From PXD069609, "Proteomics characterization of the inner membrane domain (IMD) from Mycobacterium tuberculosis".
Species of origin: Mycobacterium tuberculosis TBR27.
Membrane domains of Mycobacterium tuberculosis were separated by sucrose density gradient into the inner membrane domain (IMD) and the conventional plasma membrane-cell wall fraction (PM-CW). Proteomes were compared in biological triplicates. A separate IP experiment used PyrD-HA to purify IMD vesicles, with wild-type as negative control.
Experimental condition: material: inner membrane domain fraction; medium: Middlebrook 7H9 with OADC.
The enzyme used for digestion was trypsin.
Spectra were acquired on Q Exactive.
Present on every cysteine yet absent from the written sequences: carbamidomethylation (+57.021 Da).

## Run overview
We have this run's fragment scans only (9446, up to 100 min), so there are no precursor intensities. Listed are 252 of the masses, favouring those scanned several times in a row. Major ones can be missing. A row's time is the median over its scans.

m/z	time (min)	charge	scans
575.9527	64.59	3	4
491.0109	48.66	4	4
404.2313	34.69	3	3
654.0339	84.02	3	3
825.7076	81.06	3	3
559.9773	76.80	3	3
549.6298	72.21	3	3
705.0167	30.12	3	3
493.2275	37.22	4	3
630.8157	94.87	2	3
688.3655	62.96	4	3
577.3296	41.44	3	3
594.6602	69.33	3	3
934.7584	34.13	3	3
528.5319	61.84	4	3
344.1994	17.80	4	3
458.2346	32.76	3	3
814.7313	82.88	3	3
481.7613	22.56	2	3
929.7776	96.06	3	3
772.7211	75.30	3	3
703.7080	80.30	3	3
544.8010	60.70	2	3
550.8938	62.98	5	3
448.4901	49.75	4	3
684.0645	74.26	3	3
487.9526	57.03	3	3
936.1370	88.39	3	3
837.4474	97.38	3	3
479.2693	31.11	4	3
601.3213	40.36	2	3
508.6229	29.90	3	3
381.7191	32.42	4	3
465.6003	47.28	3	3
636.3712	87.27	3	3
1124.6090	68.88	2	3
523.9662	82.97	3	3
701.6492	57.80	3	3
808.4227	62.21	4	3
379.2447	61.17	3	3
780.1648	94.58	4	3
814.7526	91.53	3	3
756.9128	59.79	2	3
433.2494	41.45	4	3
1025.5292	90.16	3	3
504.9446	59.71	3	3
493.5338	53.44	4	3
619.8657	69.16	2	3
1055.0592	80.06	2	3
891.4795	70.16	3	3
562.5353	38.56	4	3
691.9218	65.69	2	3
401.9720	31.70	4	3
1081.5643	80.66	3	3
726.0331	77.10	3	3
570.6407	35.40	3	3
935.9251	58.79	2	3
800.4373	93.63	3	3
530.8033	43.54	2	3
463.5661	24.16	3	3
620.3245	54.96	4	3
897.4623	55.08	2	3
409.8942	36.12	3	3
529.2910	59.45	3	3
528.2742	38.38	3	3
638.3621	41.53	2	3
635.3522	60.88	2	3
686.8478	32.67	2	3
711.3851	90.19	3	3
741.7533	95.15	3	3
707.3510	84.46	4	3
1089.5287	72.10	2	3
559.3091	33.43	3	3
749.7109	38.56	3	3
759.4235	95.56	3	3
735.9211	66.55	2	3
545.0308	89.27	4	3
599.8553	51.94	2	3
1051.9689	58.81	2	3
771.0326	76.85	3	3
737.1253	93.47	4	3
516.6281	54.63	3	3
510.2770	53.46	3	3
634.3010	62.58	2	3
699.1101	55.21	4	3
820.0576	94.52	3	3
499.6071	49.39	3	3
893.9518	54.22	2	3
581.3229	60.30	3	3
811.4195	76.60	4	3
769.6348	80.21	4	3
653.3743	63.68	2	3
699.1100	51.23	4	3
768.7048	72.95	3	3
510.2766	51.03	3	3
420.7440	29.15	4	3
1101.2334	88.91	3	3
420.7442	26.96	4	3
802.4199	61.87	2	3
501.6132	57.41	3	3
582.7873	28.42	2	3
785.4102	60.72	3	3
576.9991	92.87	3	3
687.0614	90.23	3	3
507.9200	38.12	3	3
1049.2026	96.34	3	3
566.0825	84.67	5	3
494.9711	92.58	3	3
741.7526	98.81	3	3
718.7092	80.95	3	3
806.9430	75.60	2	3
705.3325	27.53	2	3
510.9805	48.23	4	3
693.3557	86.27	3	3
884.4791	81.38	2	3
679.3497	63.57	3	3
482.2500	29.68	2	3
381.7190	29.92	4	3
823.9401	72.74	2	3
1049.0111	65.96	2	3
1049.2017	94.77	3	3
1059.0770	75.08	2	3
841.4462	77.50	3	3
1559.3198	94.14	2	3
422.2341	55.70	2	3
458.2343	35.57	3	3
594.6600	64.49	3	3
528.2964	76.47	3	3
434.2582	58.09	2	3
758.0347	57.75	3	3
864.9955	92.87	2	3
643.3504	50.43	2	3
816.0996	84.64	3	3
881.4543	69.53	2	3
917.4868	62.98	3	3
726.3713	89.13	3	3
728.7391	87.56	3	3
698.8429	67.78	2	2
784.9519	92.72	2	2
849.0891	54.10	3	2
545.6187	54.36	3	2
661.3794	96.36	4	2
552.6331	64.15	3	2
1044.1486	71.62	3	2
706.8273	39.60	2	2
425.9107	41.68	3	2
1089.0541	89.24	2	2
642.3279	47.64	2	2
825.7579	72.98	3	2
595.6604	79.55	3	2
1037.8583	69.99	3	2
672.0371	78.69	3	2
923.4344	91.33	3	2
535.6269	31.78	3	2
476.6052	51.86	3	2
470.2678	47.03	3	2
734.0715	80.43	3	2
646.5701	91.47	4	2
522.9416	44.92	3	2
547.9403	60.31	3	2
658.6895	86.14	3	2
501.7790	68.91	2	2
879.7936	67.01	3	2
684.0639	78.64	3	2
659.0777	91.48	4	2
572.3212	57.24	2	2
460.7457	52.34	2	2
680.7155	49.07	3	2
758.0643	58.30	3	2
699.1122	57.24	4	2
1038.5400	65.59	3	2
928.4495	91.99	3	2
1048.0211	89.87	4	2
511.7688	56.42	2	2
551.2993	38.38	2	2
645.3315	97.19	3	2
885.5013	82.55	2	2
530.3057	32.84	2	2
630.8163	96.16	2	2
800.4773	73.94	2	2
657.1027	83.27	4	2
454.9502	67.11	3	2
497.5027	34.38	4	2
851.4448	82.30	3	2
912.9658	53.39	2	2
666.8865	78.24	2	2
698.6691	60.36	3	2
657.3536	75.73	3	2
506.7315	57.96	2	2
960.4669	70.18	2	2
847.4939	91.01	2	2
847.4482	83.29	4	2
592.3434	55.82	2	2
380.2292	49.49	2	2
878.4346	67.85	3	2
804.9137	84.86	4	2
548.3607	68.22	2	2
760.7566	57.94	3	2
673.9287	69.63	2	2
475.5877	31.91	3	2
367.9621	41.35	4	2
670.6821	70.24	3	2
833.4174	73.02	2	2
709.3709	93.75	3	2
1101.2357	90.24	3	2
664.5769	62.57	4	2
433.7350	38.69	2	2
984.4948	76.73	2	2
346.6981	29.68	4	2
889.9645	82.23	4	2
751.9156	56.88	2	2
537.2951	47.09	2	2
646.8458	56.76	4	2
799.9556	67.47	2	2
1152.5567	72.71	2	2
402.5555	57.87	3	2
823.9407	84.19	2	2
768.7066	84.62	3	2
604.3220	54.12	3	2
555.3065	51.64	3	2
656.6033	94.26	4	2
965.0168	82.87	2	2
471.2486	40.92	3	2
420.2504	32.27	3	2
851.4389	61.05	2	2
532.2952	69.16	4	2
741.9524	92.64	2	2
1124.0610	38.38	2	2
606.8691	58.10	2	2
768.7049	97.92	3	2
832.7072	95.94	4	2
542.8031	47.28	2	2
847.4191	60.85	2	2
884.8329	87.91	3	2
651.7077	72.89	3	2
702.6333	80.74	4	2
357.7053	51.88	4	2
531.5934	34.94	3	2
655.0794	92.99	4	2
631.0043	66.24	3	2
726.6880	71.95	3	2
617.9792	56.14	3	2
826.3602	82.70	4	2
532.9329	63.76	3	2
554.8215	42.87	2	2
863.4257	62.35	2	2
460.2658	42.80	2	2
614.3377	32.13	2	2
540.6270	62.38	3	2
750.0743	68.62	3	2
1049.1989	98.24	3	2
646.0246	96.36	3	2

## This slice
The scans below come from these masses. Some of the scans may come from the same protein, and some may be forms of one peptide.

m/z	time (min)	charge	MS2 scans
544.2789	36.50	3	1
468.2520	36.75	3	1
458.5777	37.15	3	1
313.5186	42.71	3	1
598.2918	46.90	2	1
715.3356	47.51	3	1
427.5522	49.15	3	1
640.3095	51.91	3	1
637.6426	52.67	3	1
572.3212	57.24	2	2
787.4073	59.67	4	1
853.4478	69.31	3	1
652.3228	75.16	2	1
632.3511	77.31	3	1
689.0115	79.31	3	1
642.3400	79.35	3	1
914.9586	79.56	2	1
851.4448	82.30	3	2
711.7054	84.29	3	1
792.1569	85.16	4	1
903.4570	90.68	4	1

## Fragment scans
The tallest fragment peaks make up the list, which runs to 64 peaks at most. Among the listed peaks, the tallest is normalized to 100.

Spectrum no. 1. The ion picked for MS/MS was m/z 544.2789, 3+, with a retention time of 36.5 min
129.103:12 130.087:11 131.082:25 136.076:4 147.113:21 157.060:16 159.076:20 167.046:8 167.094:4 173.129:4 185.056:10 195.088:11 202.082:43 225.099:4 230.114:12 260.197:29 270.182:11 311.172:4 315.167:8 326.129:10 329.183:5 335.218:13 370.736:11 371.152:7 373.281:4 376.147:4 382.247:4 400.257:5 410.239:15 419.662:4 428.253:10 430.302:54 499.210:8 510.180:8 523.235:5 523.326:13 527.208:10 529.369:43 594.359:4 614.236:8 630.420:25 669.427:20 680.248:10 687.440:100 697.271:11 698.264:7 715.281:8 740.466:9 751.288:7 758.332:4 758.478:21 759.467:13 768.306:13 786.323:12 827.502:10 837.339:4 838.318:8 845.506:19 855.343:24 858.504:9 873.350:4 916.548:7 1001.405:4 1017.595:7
Assignment: SNMGHSTASAGTVGLIK (0.99)
Protein: Mycocerosate synthase (mas, A0ABD4Q2W2)
Peak annotations: {"687.440": "y7", "430.302": "y4", "202.082": "b2", "529.369": "y5", "260.197": "y2", "131.082": "int AS-CO", "630.420": "y6", "855.343": "b9-H2O", "758.478": "y8", "147.113": "y1", "669.427": "y7-H2O", "159.076": "int AS", "845.506": "y9", "768.306": "b8-H2O", "335.218": "y7-H2O++", "230.114": "int ASA", "786.323": "b8", "129.103": "y1-H2O", "370.736": "y8-H2O++", "130.087": "y1-NH3", "697.271": "b7-H2O", "195.088": "int GH", "270.182": "int VGL", "185.056": "b2-NH3", "527.208": "b5", "827.502": "y9-H2O", "326.129": "int MGH", "740.466": "y8-H2O", "510.180": "b5-NH3", "614.236": "b6", "315.167": "int GTVG", "499.210": "a5", "715.281": "b7", "698.264": "b7-H2O M+1", "916.548": "y10", "1017.595": "y11", "329.183": "int AGTV", "373.281": "y3", "873.350": "b9", "167.094": "int GH-CO", "758.332": "a8", "225.099": "int HS", "1001.405": "b11"}

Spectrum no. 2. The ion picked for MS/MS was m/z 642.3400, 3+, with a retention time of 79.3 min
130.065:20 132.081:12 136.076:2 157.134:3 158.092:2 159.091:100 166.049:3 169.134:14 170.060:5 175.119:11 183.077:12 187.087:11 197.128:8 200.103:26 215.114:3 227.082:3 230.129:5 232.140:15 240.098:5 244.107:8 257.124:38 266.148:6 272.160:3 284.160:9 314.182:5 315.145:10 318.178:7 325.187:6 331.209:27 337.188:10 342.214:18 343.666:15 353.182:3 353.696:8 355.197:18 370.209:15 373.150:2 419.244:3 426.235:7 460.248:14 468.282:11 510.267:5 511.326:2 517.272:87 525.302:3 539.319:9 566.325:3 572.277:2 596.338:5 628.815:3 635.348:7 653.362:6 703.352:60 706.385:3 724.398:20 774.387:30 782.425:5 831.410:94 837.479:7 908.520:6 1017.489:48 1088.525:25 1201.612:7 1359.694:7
Assignment: AQGLPVSAIAWGAWGEVGR (0.99)
Protein: Mycocerosate synthase (mas, A0ABD4Q2W2)
Peak annotations: {"159.091": "immonium W", "831.410": "y8", "517.272": "y5", "703.352": "y6", "1017.489": "y9", "257.124": "b3", "774.387": "y7", "331.209": "y3", "200.103": "b2", "1088.525": "y10", "724.398": "b8", "342.214": "a4", "355.197": "int PVSA", "343.666": "y6-NH3++", "370.209": "b4", "232.140": "y2", "169.134": "int PV-CO", "460.248": "y4", "183.077": "b2-NH3", "468.282": "int PVSAI", "175.119": "y1", "315.145": "int AWG", "284.160": "int PVS", "539.319": "int PVSAIA", "197.128": "int PV", "244.107": "int WG", "635.348": "b7-H2O", "837.479": "b9", "1201.612": "y11", "266.148": "int PVS-H2O", "653.362": "b7", "908.520": "b10", "314.182": "y3-NH3", "240.098": "b3-NH3", "353.182": "b4-NH3", "706.385": "b8-H2O", "272.160": "int SAI", "566.325": "b6", "215.114": "y2-NH3", "158.092": "y1-NH3", "373.150": "int WGE"}

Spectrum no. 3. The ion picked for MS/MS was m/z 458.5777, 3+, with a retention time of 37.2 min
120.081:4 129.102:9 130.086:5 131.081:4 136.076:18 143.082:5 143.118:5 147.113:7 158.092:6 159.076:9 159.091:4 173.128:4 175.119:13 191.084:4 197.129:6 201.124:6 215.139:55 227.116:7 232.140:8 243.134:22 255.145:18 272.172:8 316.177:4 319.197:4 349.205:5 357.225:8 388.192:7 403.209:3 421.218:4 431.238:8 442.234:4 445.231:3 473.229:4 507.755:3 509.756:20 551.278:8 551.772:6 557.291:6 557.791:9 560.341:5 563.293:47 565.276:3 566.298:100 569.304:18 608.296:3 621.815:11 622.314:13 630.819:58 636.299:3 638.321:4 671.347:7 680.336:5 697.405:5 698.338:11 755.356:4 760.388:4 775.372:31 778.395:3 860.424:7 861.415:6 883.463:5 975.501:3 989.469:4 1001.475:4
Assignment: LELSRPDYQPR (0.99)
Protein: Putative cytochrome P450 136 (cyp136, P9WPM7)
Peak annotations: {"566.298": "y9++", "630.819": "y10++", "215.139": "a2", "563.293": "y4", "775.372": "y6", "243.134": "b2", "509.756": "y8++", "255.145": "y2-NH3", "136.076": "immonium Y", "175.119": "y1", "622.314": "y10-H2O++ M+1", "621.815": "y10-H2O++", "272.172": "y2", "357.225": "int LSR", "388.192": "y6++", "557.291": "y9-H2O++", "158.092": "y1-NH3", "201.124": "int LS", "1001.475": "y8-NH3", "173.128": "int LS-CO"}

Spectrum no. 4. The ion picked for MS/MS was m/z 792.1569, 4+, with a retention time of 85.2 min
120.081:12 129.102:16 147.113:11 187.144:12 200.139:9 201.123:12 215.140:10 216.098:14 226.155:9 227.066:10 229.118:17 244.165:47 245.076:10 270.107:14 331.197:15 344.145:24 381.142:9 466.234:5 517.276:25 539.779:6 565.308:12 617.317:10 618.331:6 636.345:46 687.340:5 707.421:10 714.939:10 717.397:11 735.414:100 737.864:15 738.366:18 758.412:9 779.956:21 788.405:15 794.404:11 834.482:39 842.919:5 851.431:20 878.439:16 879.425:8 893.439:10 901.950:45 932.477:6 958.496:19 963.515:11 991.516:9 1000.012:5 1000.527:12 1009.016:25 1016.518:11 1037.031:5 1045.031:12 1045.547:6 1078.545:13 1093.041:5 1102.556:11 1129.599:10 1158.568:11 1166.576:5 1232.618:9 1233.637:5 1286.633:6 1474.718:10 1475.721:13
Assignment: GVLHSAAVVEDATLTNITDELIDRDWSPK (0.99)
Protein: Mycocerosate synthase (mas, A0ABD4Q2W2)
Peak annotations: {"735.414": "b8", "244.165": "y2", "636.345": "b7", "901.950": "y15++", "834.482": "b9", "1009.016": "y17++", "517.276": "y4", "344.145": "int VED", "851.431": "y14++", "958.496": "y16++", "738.366": "y12++ M+1", "229.118": "int VE", "129.102": "a2", "737.864": "y12++", "788.405": "y6", "331.197": "y3", "216.098": "int TN", "1475.721": "y12 M+1", "1078.545": "b11", "1000.527": "y17-H2O++ M+1", "565.308": "b6", "187.144": "int TL-CO", "201.123": "int VE-CO", "1016.518": "y8", "794.404": "y13++", "717.397": "b8-H2O", "147.113": "y1", "227.066": "int ED-H2O", "1129.599": "y9", "893.439": "y15-NH3++", "707.421": "a8", "215.140": "int TL", "1474.718": "y12", "245.076": "int ED", "226.155": "y2-H2O", "1232.618": "b13-H2O", "618.331": "b7-H2O", "539.779": "b11++", "1000.012": "y17-H2O++", "842.919": "y14-NH3++", "1233.637": "b13-H2O M+1", "687.340": "y11++", "1166.576": "y20++", "1093.041": "y19-H2O++"}

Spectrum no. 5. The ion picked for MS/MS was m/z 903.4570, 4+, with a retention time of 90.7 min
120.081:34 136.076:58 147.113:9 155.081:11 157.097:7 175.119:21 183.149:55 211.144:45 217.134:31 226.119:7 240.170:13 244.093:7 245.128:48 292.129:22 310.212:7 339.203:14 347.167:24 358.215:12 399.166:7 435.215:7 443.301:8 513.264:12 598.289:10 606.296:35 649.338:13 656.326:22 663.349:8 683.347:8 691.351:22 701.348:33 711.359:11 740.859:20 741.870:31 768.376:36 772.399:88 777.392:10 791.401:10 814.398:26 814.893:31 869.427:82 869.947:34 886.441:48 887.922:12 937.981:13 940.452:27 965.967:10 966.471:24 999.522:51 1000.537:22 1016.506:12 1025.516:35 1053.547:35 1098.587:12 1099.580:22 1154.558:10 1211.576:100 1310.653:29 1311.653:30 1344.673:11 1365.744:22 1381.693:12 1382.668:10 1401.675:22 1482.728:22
Assignment: FPIIDDREPQLGMDFVGVVTAVGEGVTGHQVGDR (0.99)
Protein: Mycocerosate synthase (mas, A0ABD4Q2W2)
Peak annotations: {"1211.576": "b10", "869.427": "y8", "183.149": "int PI-CO", "245.128": "b2", "211.144": "int PI", "768.376": "y7", "1025.516": "y10", "606.296": "b10++", "120.081": "immonium F", "701.348": "b6", "814.893": "b14++ M+1", "741.870": "y15++", "217.134": "a2", "1311.653": "y13 M+1", "1310.653": "y13", "814.398": "b14++", "347.167": "y3", "1482.728": "y15", "691.351": "b12++", "175.119": "y1", "339.203": "int PQL", "358.215": "b3", "1381.693": "b12", "513.264": "y10++", "887.922": "b15++", "711.359": "y6", "1154.558": "y11", "965.967": "b17++", "791.401": "y16++", "683.347": "b6-H2O", "157.097": "int VG", "226.119": "int PQ", "244.093": "int GEG", "435.215": "y8++"}

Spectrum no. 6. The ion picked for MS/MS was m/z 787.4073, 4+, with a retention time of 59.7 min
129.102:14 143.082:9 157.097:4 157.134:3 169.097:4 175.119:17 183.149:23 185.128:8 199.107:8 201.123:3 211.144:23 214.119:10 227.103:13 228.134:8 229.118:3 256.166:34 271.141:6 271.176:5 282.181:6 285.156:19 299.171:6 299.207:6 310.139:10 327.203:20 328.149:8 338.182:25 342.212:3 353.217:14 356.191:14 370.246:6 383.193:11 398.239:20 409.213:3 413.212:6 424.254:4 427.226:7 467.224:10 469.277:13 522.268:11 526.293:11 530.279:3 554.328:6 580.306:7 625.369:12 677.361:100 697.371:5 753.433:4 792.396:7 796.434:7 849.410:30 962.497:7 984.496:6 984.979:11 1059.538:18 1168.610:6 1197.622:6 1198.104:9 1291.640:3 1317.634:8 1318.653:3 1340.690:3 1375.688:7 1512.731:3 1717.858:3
Assignment: AALAAAGVQPETVGVVEAHGTGTPIGDPIEYR (0.99)
Protein: Mycocerosate synthase (mas, A0ABD4Q2W2)
Peak annotations: {"677.361": "y5", "256.166": "b3", "849.410": "y7", "338.182": "y2", "183.149": "int PI-CO", "211.144": "int PI", "327.203": "b4", "398.239": "b5", "285.156": "int GVQ", "1059.538": "y9", "175.119": "y1", "129.102": "int GV-CO", "356.191": "int AGVQ", "227.103": "int PE", "469.277": "b6", "625.369": "b8", "526.293": "b7", "383.193": "int PIGD", "310.139": "int PET-H2O", "467.224": "y3", "214.119": "int AAA", "143.082": "b2", "228.134": "int VQ", "199.107": "int TP", "185.128": "int AL", "328.149": "int PET", "580.306": "y4", "1375.688": "y13", "962.497": "y8", "792.396": "y6", "427.226": "int PETV", "299.207": "a4", "299.171": "int AAGV", "984.496": "y19++", "370.246": "a5", "271.141": "int AAAG", "157.097": "int GV", "753.433": "b9", "201.123": "int TV", "1512.731": "y14", "530.279": "y9++", "157.134": "int AL-CO", "1340.690": "b29++", "1318.653": "y12", "229.118": "int VE"}

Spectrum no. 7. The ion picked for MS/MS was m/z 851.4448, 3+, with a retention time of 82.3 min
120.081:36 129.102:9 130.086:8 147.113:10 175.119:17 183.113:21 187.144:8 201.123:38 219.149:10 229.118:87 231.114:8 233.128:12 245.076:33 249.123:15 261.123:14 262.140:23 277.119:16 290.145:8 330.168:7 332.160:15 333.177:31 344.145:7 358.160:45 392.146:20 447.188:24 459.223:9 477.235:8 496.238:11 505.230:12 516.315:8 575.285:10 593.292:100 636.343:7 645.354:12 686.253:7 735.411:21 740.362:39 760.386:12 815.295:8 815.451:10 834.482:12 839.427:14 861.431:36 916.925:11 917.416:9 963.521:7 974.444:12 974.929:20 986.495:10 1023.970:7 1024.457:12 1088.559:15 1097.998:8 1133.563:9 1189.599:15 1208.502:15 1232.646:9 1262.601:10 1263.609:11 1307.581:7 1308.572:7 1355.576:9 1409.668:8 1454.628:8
Against scan 4, the neutral mass is about 613.29 Da lighter. The peaks in common include scan 4's b7, b8 and b9. Shifted by that mass: scan 4's y6 to 175.119 (y1 here), y9 to 516.315 (y4 here), y12 to 861.431 (y7 here).
Assignment: GVLHSAAVVEDATLTNITDELIDR (0.99)
Protein: Mycocerosate synthase (mas, A0ABD4Q2W2)
Peak annotations: {"861.431": "y7", "735.411": "b8", "175.119": "y1", "1189.599": "y10", "1088.559": "y9", "760.386": "y6", "834.482": "b9", "645.354": "y5", "129.102": "a2", "1232.646": "b13-H2O", "1133.563": "y21-NH3++", "516.315": "y4", "290.145": "y2", "636.343": "b7", "963.521": "b10"}
Probable co-eluting peptide: LDEFVDGNDHFEFFVFPYADK [z=3] - y1 147.113, b2 229.118, y2 262.140, y3 333.177, b3 358.160, y4 496.238, b4 505.230, y5 593.292, y6 740.362, y7 839.427, y8 986.495, y10 1262.601, y11 1409.668

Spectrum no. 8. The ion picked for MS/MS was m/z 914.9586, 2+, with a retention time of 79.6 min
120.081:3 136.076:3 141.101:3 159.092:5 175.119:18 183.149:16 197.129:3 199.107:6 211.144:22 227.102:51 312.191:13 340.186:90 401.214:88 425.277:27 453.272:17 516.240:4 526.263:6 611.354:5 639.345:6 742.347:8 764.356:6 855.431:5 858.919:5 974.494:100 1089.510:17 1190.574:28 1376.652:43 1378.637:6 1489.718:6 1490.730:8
Assignment: LPEIWTDPLTFDPER (0.99)
Protein: Putative cytochrome P450 136 (cyp136, P9WPM7)
Peak annotations: {"974.494": "y8", "340.186": "b3", "401.214": "y3", "227.102": "int PE", "1376.652": "y11", "1190.574": "y10", "425.277": "a4", "211.144": "b2", "175.119": "y1", "453.272": "b4", "1089.510": "y9", "183.149": "a2", "312.191": "a3", "742.347": "int PEIWTD", "1490.730": "y12 M+1", "1489.718": "y12", "526.263": "int PEIW", "639.345": "b5", "764.356": "y6", "199.107": "int PE-CO", "855.431": "b7", "159.092": "immonium W", "611.354": "a5", "516.240": "y4", "120.081": "immonium F"}

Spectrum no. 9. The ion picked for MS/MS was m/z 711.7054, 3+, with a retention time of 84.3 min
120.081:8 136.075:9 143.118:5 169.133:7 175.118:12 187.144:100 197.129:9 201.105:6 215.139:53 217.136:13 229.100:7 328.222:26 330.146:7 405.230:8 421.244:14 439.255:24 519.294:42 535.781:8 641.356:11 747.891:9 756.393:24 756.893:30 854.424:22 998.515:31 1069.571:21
Assignment: TILMYPMTLASQAAHVVMR (0.90)
Protein: Uncharacterized protein Rv1109c (Rv1109c, P9WM59)
Peak annotations: {"187.144": "a2", "215.139": "b2", "998.515": "y9", "756.893": "y14++ M+1", "328.222": "b3", "756.393": "y14++", "1069.571": "y10", "175.118": "y1", "641.356": "y5", "136.075": "immonium Y", "747.891": "y14-NH3++", "197.129": "b2-H2O", "405.230": "y3", "229.100": "int PM", "330.146": "int PMT", "201.105": "int PM-CO"}

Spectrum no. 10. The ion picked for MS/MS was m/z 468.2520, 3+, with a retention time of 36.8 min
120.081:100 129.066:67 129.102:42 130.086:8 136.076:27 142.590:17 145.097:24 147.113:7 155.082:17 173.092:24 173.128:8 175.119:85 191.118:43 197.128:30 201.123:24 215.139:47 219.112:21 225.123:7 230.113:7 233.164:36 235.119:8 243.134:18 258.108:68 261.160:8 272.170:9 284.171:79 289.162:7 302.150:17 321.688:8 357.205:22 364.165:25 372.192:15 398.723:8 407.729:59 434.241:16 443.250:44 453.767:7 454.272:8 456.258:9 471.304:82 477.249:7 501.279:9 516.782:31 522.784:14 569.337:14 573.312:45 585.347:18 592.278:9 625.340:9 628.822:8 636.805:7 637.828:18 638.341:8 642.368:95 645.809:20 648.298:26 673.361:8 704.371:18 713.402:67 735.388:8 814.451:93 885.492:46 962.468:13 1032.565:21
Assignment: GAEIFATAGNPAKR (0.99)
Protein: Mycocerosate synthase (mas, A0ABD4Q2W2)
Peak annotations: {"120.081": "immonium F", "642.368": "y6", "814.451": "y8", "175.119": "y1", "471.304": "y4", "258.108": "b3", "713.402": "y7", "129.066": "b2", "407.729": "y8++", "215.139": "int EI-CO", "885.492": "y9", "443.250": "y9++", "191.118": "int FA-CO", "233.164": "int IF-CO", "516.782": "y10++", "145.097": "int AT-CO", "173.092": "int AT", "357.205": "y7++", "219.112": "int FA", "1032.565": "y10", "243.134": "int EI", "585.347": "y5", "155.082": "int AT-H2O", "434.241": "y9-H2O++", "625.340": "y6-NH3", "261.160": "int IF", "321.688": "y6++", "454.272": "y4-NH3", "398.723": "y8-H2O++", "673.361": "y13++", "230.113": "a3", "225.123": "int EI-H2O"}

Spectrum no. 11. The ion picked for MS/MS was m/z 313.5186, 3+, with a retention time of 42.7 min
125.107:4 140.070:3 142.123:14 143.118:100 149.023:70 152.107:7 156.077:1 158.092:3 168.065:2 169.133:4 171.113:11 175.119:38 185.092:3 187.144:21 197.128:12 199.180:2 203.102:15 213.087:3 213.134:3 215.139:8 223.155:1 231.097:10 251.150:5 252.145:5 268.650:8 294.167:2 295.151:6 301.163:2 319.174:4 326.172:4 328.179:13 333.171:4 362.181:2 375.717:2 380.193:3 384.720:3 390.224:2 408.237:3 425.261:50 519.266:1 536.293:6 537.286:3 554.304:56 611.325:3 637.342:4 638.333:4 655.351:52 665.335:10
Assignment: GLLTELHR (0.99)
Protein: Mycocerosate synthase (mas, A0ABD4Q2W2)
Peak annotations: {"143.118": "a2", "554.304": "y4", "655.351": "y5", "425.261": "y3", "175.119": "y1", "187.144": "int LT-CO", "203.102": "int TE-CO", "328.179": "y5++", "197.128": "int LT-H2O", "171.113": "b2", "231.097": "int TE", "215.139": "int LT", "268.650": "y4-H2O++", "536.293": "y4-H2O", "295.151": "y2-NH3", "251.150": "int LH", "319.174": "y5-H2O++", "637.342": "y5-H2O", "213.134": "y3++", "213.087": "int TE-H2O", "158.092": "y1-NH3", "408.237": "y3-NH3", "380.193": "int ELH", "384.720": "y6++", "294.167": "y2-H2O", "362.181": "int ELH-H2O", "375.717": "y6-H2O++", "223.155": "int LH-CO"}

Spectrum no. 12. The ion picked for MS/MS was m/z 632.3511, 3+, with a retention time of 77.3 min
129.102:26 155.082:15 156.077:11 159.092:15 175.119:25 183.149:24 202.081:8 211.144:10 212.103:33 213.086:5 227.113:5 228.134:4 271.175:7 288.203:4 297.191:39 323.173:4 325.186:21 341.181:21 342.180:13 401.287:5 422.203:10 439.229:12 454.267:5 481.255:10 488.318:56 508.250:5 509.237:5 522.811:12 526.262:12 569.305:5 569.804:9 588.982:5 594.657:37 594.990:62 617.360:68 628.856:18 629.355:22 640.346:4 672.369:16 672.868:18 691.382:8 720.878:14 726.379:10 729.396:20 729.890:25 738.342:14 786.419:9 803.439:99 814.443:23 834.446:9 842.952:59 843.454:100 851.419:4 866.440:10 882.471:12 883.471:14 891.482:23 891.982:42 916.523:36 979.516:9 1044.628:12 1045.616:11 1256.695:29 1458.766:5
Assignment: LPGGINSPDKLWESLLR (0.99)
Protein: Mycocerosate synthase (mas, A0ABD4Q2W2)
Peak annotations: {"843.454": "y15++ M+1", "803.439": "y6", "617.360": "y5", "594.990": "y16+++ M+1", "842.952": "y15++", "488.318": "y4", "891.982": "y16++ M+1", "297.191": "a4", "594.657": "y16+++", "916.523": "y7", "212.103": "int PGG", "1256.695": "y10", "175.119": "y1", "729.890": "y12++ M+1", "183.149": "a2", "891.482": "y16++", "814.443": "y14++", "629.355": "y10++ M+1", "341.181": "int PDK", "325.186": "b4", "729.396": "y12++", "672.868": "y11++ M+1", "628.856": "y10++", "672.369": "y11++", "155.082": "int PG", "159.092": "immonium W", "720.878": "y12-NH3++", "342.180": "int GGIN", "526.262": "int PGGINS", "522.811": "y8++", "439.229": "int PGGIN", "1044.628": "y8", "882.471": "y16-H2O++", "1045.616": "y8 M+1", "211.144": "b2", "481.255": "b10-H2O++", "834.446": "y15-NH3++", "979.516": "b10", "786.419": "y6-NH3", "202.081": "int NS", "271.175": "y2-NH3", "454.267": "int PDKL", "213.086": "int PD", "401.287": "y3", "228.134": "int IN", "851.419": "b9", "640.346": "int PDKLW", "288.203": "y2"}

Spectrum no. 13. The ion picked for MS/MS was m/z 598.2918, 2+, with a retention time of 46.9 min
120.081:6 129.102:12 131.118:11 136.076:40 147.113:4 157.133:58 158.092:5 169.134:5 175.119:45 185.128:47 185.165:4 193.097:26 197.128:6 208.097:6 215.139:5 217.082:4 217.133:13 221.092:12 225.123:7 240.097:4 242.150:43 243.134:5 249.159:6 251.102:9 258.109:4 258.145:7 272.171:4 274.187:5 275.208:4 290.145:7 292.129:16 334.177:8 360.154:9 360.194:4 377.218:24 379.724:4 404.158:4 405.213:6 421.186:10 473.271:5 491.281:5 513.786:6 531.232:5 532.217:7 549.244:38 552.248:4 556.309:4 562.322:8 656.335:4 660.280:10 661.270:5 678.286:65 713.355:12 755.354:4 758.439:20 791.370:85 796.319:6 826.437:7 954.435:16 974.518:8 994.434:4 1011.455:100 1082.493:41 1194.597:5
Assignment: LAGYLEQMDR (0.99)
Protein: Putative cytochrome P450 136 (cyp136, P9WPM7)
Peak annotations: {"1011.455": "y8", "791.370": "y6", "678.286": "y5", "157.133": "a2", "185.128": "b2", "175.119": "y1", "242.150": "b3", "1082.493": "y9", "136.076": "immonium Y", "549.244": "y4", "193.097": "int GY-CO", "377.218": "a4", "292.129": "int AGY", "954.435": "y7", "221.092": "int GY", "660.280": "y5-H2O", "421.186": "y3", "334.177": "int GYL", "290.145": "y2", "225.123": "int LE-H2O", "532.217": "y4-NH3", "405.213": "b4", "243.134": "int LE", "158.092": "y1-NH3", "215.139": "int LE-CO", "531.232": "y4-H2O", "994.434": "y8-NH3", "404.158": "y3-NH3", "240.097": "int EQ-H2O", "258.109": "int EQ"}
Probable co-eluting peptide: LQPFDGYTDPVASEKK [z=3] - y1 147.113, y2 275.208, y4 491.281, y5 562.322, y7 758.439, y9 974.518, y11 1194.597

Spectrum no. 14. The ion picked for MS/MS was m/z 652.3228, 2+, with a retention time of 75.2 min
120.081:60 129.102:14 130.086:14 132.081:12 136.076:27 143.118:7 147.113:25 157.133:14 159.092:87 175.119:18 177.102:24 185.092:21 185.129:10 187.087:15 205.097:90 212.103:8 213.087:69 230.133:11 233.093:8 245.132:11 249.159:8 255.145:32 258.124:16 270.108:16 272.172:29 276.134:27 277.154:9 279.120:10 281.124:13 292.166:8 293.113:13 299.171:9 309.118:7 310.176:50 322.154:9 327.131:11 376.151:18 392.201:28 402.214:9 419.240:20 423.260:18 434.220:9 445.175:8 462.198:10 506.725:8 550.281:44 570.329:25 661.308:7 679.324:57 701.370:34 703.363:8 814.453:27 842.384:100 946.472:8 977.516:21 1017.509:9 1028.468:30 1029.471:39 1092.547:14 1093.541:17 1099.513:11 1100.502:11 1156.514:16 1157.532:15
Assignment: GGPDYLMFLYK (0.99)
Protein: Putative cytochrome P450 136 (cyp136, P9WPM7)
Peak annotations: {"120.081": "immonium F", "310.176": "y2", "701.370": "y5", "392.201": "int LMF", "814.453": "y6", "136.076": "immonium Y", "570.329": "y4", "147.113": "y1", "977.516": "y7", "376.151": "int PDY", "423.260": "y3", "1093.541": "y8 M+1", "270.108": "int GPD", "1157.532": "b10", "130.086": "y1-NH3", "129.102": "y1-H2O", "1092.547": "y8", "327.131": "b4", "292.166": "y2-H2O", "212.103": "b3", "309.118": "b4-H2O"}
Probable co-eluting peptide: FGAWYEMFPR [z=2] - y1 175.119, b2 205.097, y2 272.172, b3 276.134, y3 419.240, y4 550.281, y5 679.324, y6 842.384, y7 1028.468, y8 1099.513, y9 1156.514

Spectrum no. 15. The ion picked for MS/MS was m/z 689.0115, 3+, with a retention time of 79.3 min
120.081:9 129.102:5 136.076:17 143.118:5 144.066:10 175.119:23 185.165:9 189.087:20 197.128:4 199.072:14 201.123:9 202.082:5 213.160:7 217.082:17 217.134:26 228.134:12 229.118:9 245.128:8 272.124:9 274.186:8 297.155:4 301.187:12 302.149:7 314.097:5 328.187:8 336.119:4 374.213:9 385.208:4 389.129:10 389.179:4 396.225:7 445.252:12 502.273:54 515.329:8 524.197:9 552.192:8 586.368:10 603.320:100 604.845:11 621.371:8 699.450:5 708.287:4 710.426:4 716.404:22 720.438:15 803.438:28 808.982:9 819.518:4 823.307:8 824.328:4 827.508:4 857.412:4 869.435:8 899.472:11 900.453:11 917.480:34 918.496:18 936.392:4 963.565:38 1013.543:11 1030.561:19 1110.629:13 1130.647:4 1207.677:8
Assignment: DTDGYGVDIVLNSLTGAAQR (0.99)
Protein: Mycocerosate synthase (mas, A0ABD4Q2W2)
Peak annotations: {"603.320": "y6", "502.273": "y5", "917.480": "y9", "803.438": "y8", "175.119": "y1", "716.404": "y7", "189.087": "a2", "1030.561": "y10", "918.496": "y9 M+1", "217.082": "b2", "136.076": "immonium Y", "199.072": "b2-H2O", "228.134": "int LN", "445.252": "y4", "899.472": "y9-H2O", "900.453": "y9-NH3", "1013.543": "y10-NH3", "389.129": "b4", "185.165": "int IV-CO", "272.124": "int GVD", "229.118": "int DI", "374.213": "y3", "201.123": "int SL", "524.197": "a5", "552.192": "b5", "823.307": "b8", "328.187": "int VDI", "213.160": "int IV", "202.082": "int NS", "314.097": "b3-H2O", "385.208": "int GVDI", "336.119": "int DGY", "708.287": "b7", "936.392": "b9"}

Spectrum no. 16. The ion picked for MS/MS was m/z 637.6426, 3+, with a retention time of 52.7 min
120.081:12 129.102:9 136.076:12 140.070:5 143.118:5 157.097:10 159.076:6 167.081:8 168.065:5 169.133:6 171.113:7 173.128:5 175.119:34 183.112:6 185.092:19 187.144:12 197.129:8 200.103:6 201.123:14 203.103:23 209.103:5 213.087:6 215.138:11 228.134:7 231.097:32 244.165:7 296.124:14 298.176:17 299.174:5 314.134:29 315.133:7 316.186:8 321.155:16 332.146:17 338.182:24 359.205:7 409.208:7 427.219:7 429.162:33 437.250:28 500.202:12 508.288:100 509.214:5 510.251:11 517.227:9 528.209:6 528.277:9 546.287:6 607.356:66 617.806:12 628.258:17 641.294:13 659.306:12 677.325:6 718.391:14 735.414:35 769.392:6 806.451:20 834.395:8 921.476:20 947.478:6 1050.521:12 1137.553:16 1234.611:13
Assignment: TETLTMPSEDAQVAVYR (0.99)
Protein: Mycocerosate synthase (mas, A0ABD4Q2W2)
Peak annotations: {"508.288": "y4", "607.356": "y5", "735.414": "y6", "175.119": "y1", "429.162": "int PSED", "231.097": "b2", "314.134": "b3-H2O", "437.250": "y3", "338.182": "y2", "203.103": "a2", "921.476": "y8", "806.451": "y7", "185.092": "int PS", "298.176": "int TLT-H2O", "628.258": "int PSEDAQ", "332.146": "b3", "321.155": "y2-NH3", "1137.553": "y10", "718.391": "y6-NH3", "1234.611": "y11", "187.144": "int TL-CO", "617.806": "y11++", "659.306": "b6-H2O", "136.076": "immonium Y", "500.202": "int PSEDA", "1050.521": "y9", "215.138": "int TL", "157.097": "int PS-CO", "316.186": "int TLT", "167.081": "int PS-H2O", "197.129": "int TL-H2O", "427.219": "b4-H2O", "315.133": "int DAQ", "228.134": "int QV", "171.113": "int VA", "200.103": "int AQ", "213.087": "b2-H2O", "143.118": "int VA-CO", "299.174": "int AQV"}

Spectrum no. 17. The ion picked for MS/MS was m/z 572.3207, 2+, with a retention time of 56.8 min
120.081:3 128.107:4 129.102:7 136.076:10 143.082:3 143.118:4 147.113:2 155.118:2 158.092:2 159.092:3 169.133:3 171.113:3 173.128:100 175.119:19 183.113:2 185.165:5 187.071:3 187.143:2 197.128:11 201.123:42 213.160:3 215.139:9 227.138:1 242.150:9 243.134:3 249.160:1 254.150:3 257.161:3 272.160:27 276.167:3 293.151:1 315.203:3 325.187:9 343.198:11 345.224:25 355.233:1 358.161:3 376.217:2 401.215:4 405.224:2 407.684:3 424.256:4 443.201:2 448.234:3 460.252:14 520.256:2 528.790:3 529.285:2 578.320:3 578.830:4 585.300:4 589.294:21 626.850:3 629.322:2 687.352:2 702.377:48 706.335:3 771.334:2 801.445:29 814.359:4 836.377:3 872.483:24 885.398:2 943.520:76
Assignment: TVAAVLEDAVR (0.99)
Protein: Antitoxin VapB43 (vapB43, P9WL41)
Peak annotations: {"173.128": "a2", "943.520": "y9", "702.377": "y6", "201.123": "b2", "801.445": "y7", "272.160": "b3", "345.224": "y3", "872.483": "y8", "589.294": "y5", "175.119": "y1", "460.252": "y4", "343.198": "b4", "215.139": "int LE-CO", "242.150": "int VAA", "325.187": "b4-H2O", "185.165": "int VL-CO", "424.256": "b5-H2O", "143.118": "int VA-CO", "254.150": "b3-H2O", "213.160": "int VL", "257.161": "y2-NH3", "143.082": "int AA", "171.113": "int VA", "315.203": "a4", "187.071": "int DA", "358.161": "int LED", "243.134": "int LE", "158.092": "y1-NH3", "183.113": "b2-H2O", "355.233": "int AAVL"}

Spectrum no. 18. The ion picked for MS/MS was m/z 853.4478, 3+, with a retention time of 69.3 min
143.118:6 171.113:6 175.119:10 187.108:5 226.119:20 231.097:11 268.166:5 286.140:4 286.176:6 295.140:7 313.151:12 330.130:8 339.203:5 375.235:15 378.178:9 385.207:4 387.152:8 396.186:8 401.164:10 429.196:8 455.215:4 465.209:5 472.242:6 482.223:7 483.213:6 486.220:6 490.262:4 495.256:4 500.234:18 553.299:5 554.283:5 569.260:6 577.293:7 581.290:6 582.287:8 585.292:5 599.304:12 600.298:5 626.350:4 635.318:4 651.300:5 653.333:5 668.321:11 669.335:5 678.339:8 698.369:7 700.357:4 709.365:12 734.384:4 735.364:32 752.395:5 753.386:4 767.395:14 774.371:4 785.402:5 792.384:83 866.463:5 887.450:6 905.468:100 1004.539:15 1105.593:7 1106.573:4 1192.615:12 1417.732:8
Assignment: GIDDVVVSVVASPQSTVIGGTSDTVR (0.99)
Protein: Mycocerosate synthase (mas, A0ABD4Q2W2)
Peak annotations: {"905.468": "y9", "792.384": "y8", "735.364": "y7", "226.119": "int PQ", "500.234": "b5", "1004.539": "y10", "375.235": "y3", "767.395": "b8-H2O", "709.365": "y14++", "1192.615": "y12", "313.151": "int SPQ", "599.304": "b6", "175.119": "y1", "401.164": "b4", "330.130": "int DDV", "678.339": "y6", "429.196": "int DDVV", "1417.732": "y14", "698.369": "b7", "577.293": "y5", "482.223": "b5-H2O", "1105.593": "y11", "295.140": "int SPQ-H2O", "171.113": "b2", "581.290": "b6-H2O", "143.118": "a2", "472.242": "a5", "286.176": "int VVS", "600.298": "b6 M+1", "866.463": "b9-H2O", "268.166": "int VVS-H2O", "187.108": "int VS", "553.299": "y11++", "785.402": "b8", "626.350": "int PQSTVI", "490.262": "y4", "286.140": "b3", "774.371": "y8-H2O", "700.357": "y14-H2O++"}

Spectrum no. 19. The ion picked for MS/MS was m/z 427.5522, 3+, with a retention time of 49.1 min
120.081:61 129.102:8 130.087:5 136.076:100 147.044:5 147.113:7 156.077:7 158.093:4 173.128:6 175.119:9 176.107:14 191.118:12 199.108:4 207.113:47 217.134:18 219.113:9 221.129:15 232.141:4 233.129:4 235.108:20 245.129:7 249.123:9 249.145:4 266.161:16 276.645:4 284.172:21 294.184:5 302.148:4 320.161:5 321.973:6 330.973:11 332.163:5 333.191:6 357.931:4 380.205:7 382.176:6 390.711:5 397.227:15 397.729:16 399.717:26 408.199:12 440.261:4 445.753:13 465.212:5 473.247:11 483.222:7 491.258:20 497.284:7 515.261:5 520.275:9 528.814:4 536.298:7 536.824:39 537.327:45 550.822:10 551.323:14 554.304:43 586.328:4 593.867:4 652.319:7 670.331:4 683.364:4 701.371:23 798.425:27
Assignment: YAFTPFGGGVHK (0.99)
Protein: Putative cytochrome P450 136 (cyp136, P9WPM7)
Peak annotations: {"136.076": "immonium Y", "120.081": "immonium F", "207.113": "a2", "554.304": "y6", "798.425": "y8", "399.717": "y8++", "701.371": "y7", "284.172": "y2", "235.108": "b2", "217.134": "int PF-CO", "266.161": "y2-H2O", "221.129": "int FT-CO", "191.118": "int AF-CO", "249.123": "int FT", "219.113": "int AF", "129.102": "y1-H2O", "147.113": "y1", "497.284": "y5", "245.129": "int PF", "483.222": "b4", "382.176": "b3", "465.212": "b4-H2O", "515.261": "y10-NH3++", "320.161": "int AFT", "130.087": "y1-NH3", "199.108": "int TP", "302.148": "int PFG", "249.145": "y5++", "440.261": "y4"}

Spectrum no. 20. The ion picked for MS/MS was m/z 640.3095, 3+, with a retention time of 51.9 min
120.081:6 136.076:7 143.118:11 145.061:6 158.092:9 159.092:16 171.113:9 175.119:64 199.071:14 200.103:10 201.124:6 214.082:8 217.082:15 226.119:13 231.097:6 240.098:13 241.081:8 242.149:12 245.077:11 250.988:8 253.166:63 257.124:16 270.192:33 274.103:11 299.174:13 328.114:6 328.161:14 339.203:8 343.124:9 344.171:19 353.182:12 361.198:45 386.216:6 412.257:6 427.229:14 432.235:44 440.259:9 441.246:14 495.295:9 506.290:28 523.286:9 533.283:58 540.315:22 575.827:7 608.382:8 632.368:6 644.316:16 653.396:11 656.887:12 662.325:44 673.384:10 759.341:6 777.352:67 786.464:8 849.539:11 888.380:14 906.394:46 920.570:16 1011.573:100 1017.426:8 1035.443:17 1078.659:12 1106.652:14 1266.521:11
Assignment: VAQQLLSGSEEDETAWR (0.99)
Protein: Mycocerosate synthase (mas, A0ABD4Q2W2)
Peak annotations: {"777.352": "y6", "175.119": "y1", "533.283": "y4", "906.394": "y7", "361.198": "y2", "432.235": "y3", "662.325": "y5", "540.315": "b5", "344.171": "y2-NH3", "1035.443": "y8", "644.316": "y5-H2O", "257.124": "int QQ", "159.092": "immonium W", "217.082": "int SE", "888.380": "y7-H2O", "328.161": "int AQQ", "199.071": "int SE-H2O", "441.246": "int AQQL", "427.229": "b4", "299.174": "b3", "242.149": "int QL", "653.396": "b6", "143.118": "a2", "274.103": "int GSE", "1266.521": "y11", "245.077": "int ED", "200.103": "int AQ", "171.113": "b2", "158.092": "y1-NH3", "523.286": "b5-NH3", "1017.426": "y8-H2O", "759.341": "y6-H2O", "231.097": "int ET", "201.124": "int LS", "145.061": "int SG"}
Probable co-eluting peptide: LRPQILQAWR [z=2] - b2 270.192, b5 608.382, y5 673.384, y6 786.464, b7 849.539, b8 920.570, y8 1011.573, b9 1106.652

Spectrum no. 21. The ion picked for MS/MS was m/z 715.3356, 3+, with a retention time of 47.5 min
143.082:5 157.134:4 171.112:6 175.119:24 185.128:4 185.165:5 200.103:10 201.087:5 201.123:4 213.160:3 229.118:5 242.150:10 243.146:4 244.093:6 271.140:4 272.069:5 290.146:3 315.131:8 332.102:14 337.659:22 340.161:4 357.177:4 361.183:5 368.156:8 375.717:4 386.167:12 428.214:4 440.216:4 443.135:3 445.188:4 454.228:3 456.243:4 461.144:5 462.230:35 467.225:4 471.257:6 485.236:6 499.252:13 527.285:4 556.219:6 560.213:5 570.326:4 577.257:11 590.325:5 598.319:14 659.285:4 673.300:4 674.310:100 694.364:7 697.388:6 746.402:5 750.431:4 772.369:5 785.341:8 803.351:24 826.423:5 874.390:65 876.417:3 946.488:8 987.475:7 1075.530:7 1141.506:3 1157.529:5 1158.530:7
Assignment: AAGADIVVECGNIAEPDTADR (0.99)
Protein: Mycocerosate synthase (mas, A0ABD4Q2W2)
Peak annotations: {"674.310": "y6", "874.390": "y8", "462.230": "y4", "803.351": "y7", "175.119": "y1", "337.659": "y6++", "598.319": "b7", "332.102": "int CGN", "499.252": "b6", "386.167": "b5", "577.257": "y5", "200.103": "b3", "785.341": "y7-H2O", "315.131": "int AGAD", "368.156": "b5-H2O", "1158.530": "y11", "987.475": "y9", "485.236": "y9-H2O++", "471.257": "a6", "244.093": "int GAD", "697.388": "b8", "201.087": "int AE", "361.183": "y3", "185.165": "int IV-CO", "229.118": "int DI", "826.423": "b9", "461.144": "int ECGN", "143.082": "b2", "1157.529": "b12", "185.128": "int IA", "357.177": "int GADI", "445.188": "int CGNI", "271.140": "b4", "157.134": "int IA-CO", "201.123": "int DI-CO", "428.214": "int NIAE", "243.146": "a4", "570.326": "a7", "290.146": "y2", "213.160": "int IV", "1141.506": "y11-NH3"}

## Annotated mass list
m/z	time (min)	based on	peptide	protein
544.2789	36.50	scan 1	SNMGHSTASAGTVGLIK	mas
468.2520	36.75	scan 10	GAEIFATAGNPAKR	mas
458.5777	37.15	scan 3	LELSRPDYQPR	cyp136
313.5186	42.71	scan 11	GLLTELHR	mas
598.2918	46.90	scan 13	LAGYLEQMDR	cyp136
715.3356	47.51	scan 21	AAGADIVVECGNIAEPDTADR	mas
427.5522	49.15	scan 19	YAFTPFGGGVHK	cyp136
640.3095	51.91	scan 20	VAQQLLSGSEEDETAWR	mas
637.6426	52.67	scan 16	TETLTMPSEDAQVAVYR	mas
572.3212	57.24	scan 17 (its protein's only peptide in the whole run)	TVAAVLEDAVR	vapB43 (rests on one peptide)
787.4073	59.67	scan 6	AALAAAGVQPETVGVVEAHGTGTPIGDPIEYR	mas
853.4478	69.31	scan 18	GIDDVVVSVVASPQSTVIGGTSDTVR	mas
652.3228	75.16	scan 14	GGPDYLMFLYK	cyp136
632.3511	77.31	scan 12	LPGGINSPDKLWESLLR	mas
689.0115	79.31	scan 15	DTDGYGVDIVLNSLTGAAQR	mas
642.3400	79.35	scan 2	AQGLPVSAIAWGAWGEVGR	mas
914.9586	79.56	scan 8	LPEIWTDPLTFDPER	cyp136
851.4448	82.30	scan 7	GVLHSAAVVEDATLTNITDELIDR	mas
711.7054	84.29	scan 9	TILMYPMTLASQAAHVVMR	Rv1109c
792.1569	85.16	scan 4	GVLHSAAVVEDATLTNITDELIDRDWSPK	mas
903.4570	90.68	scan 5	FPIIDDREPQLGMDFVGVVTAVGEGVTGHQVGDR	mas

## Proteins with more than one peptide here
- Scans 1, 2, 4, 5, 6, 7, 10, 11, 12, 15, 16, 18, 20 and 21: 14 peptides of Mycocerosate synthase (mas, A0ABD4Q2W2). These scans cover residues 17-33, 277-325, 344-360, 679-704, 840-847, 1374-1390, 1470-1503, 1583-1596, 1622-1641, 1813-1833, 1847-1875 and 1928-1946 of its 2111 residues.
- Scans 3, 8, 13, 14 and 19: 5 peptides of Putative cytochrome P450 136 (cyp136, P9WPM7). These scans cover residues 75-85, 161-170, 400-414, 427-438 and 462-472 of its 492 residues.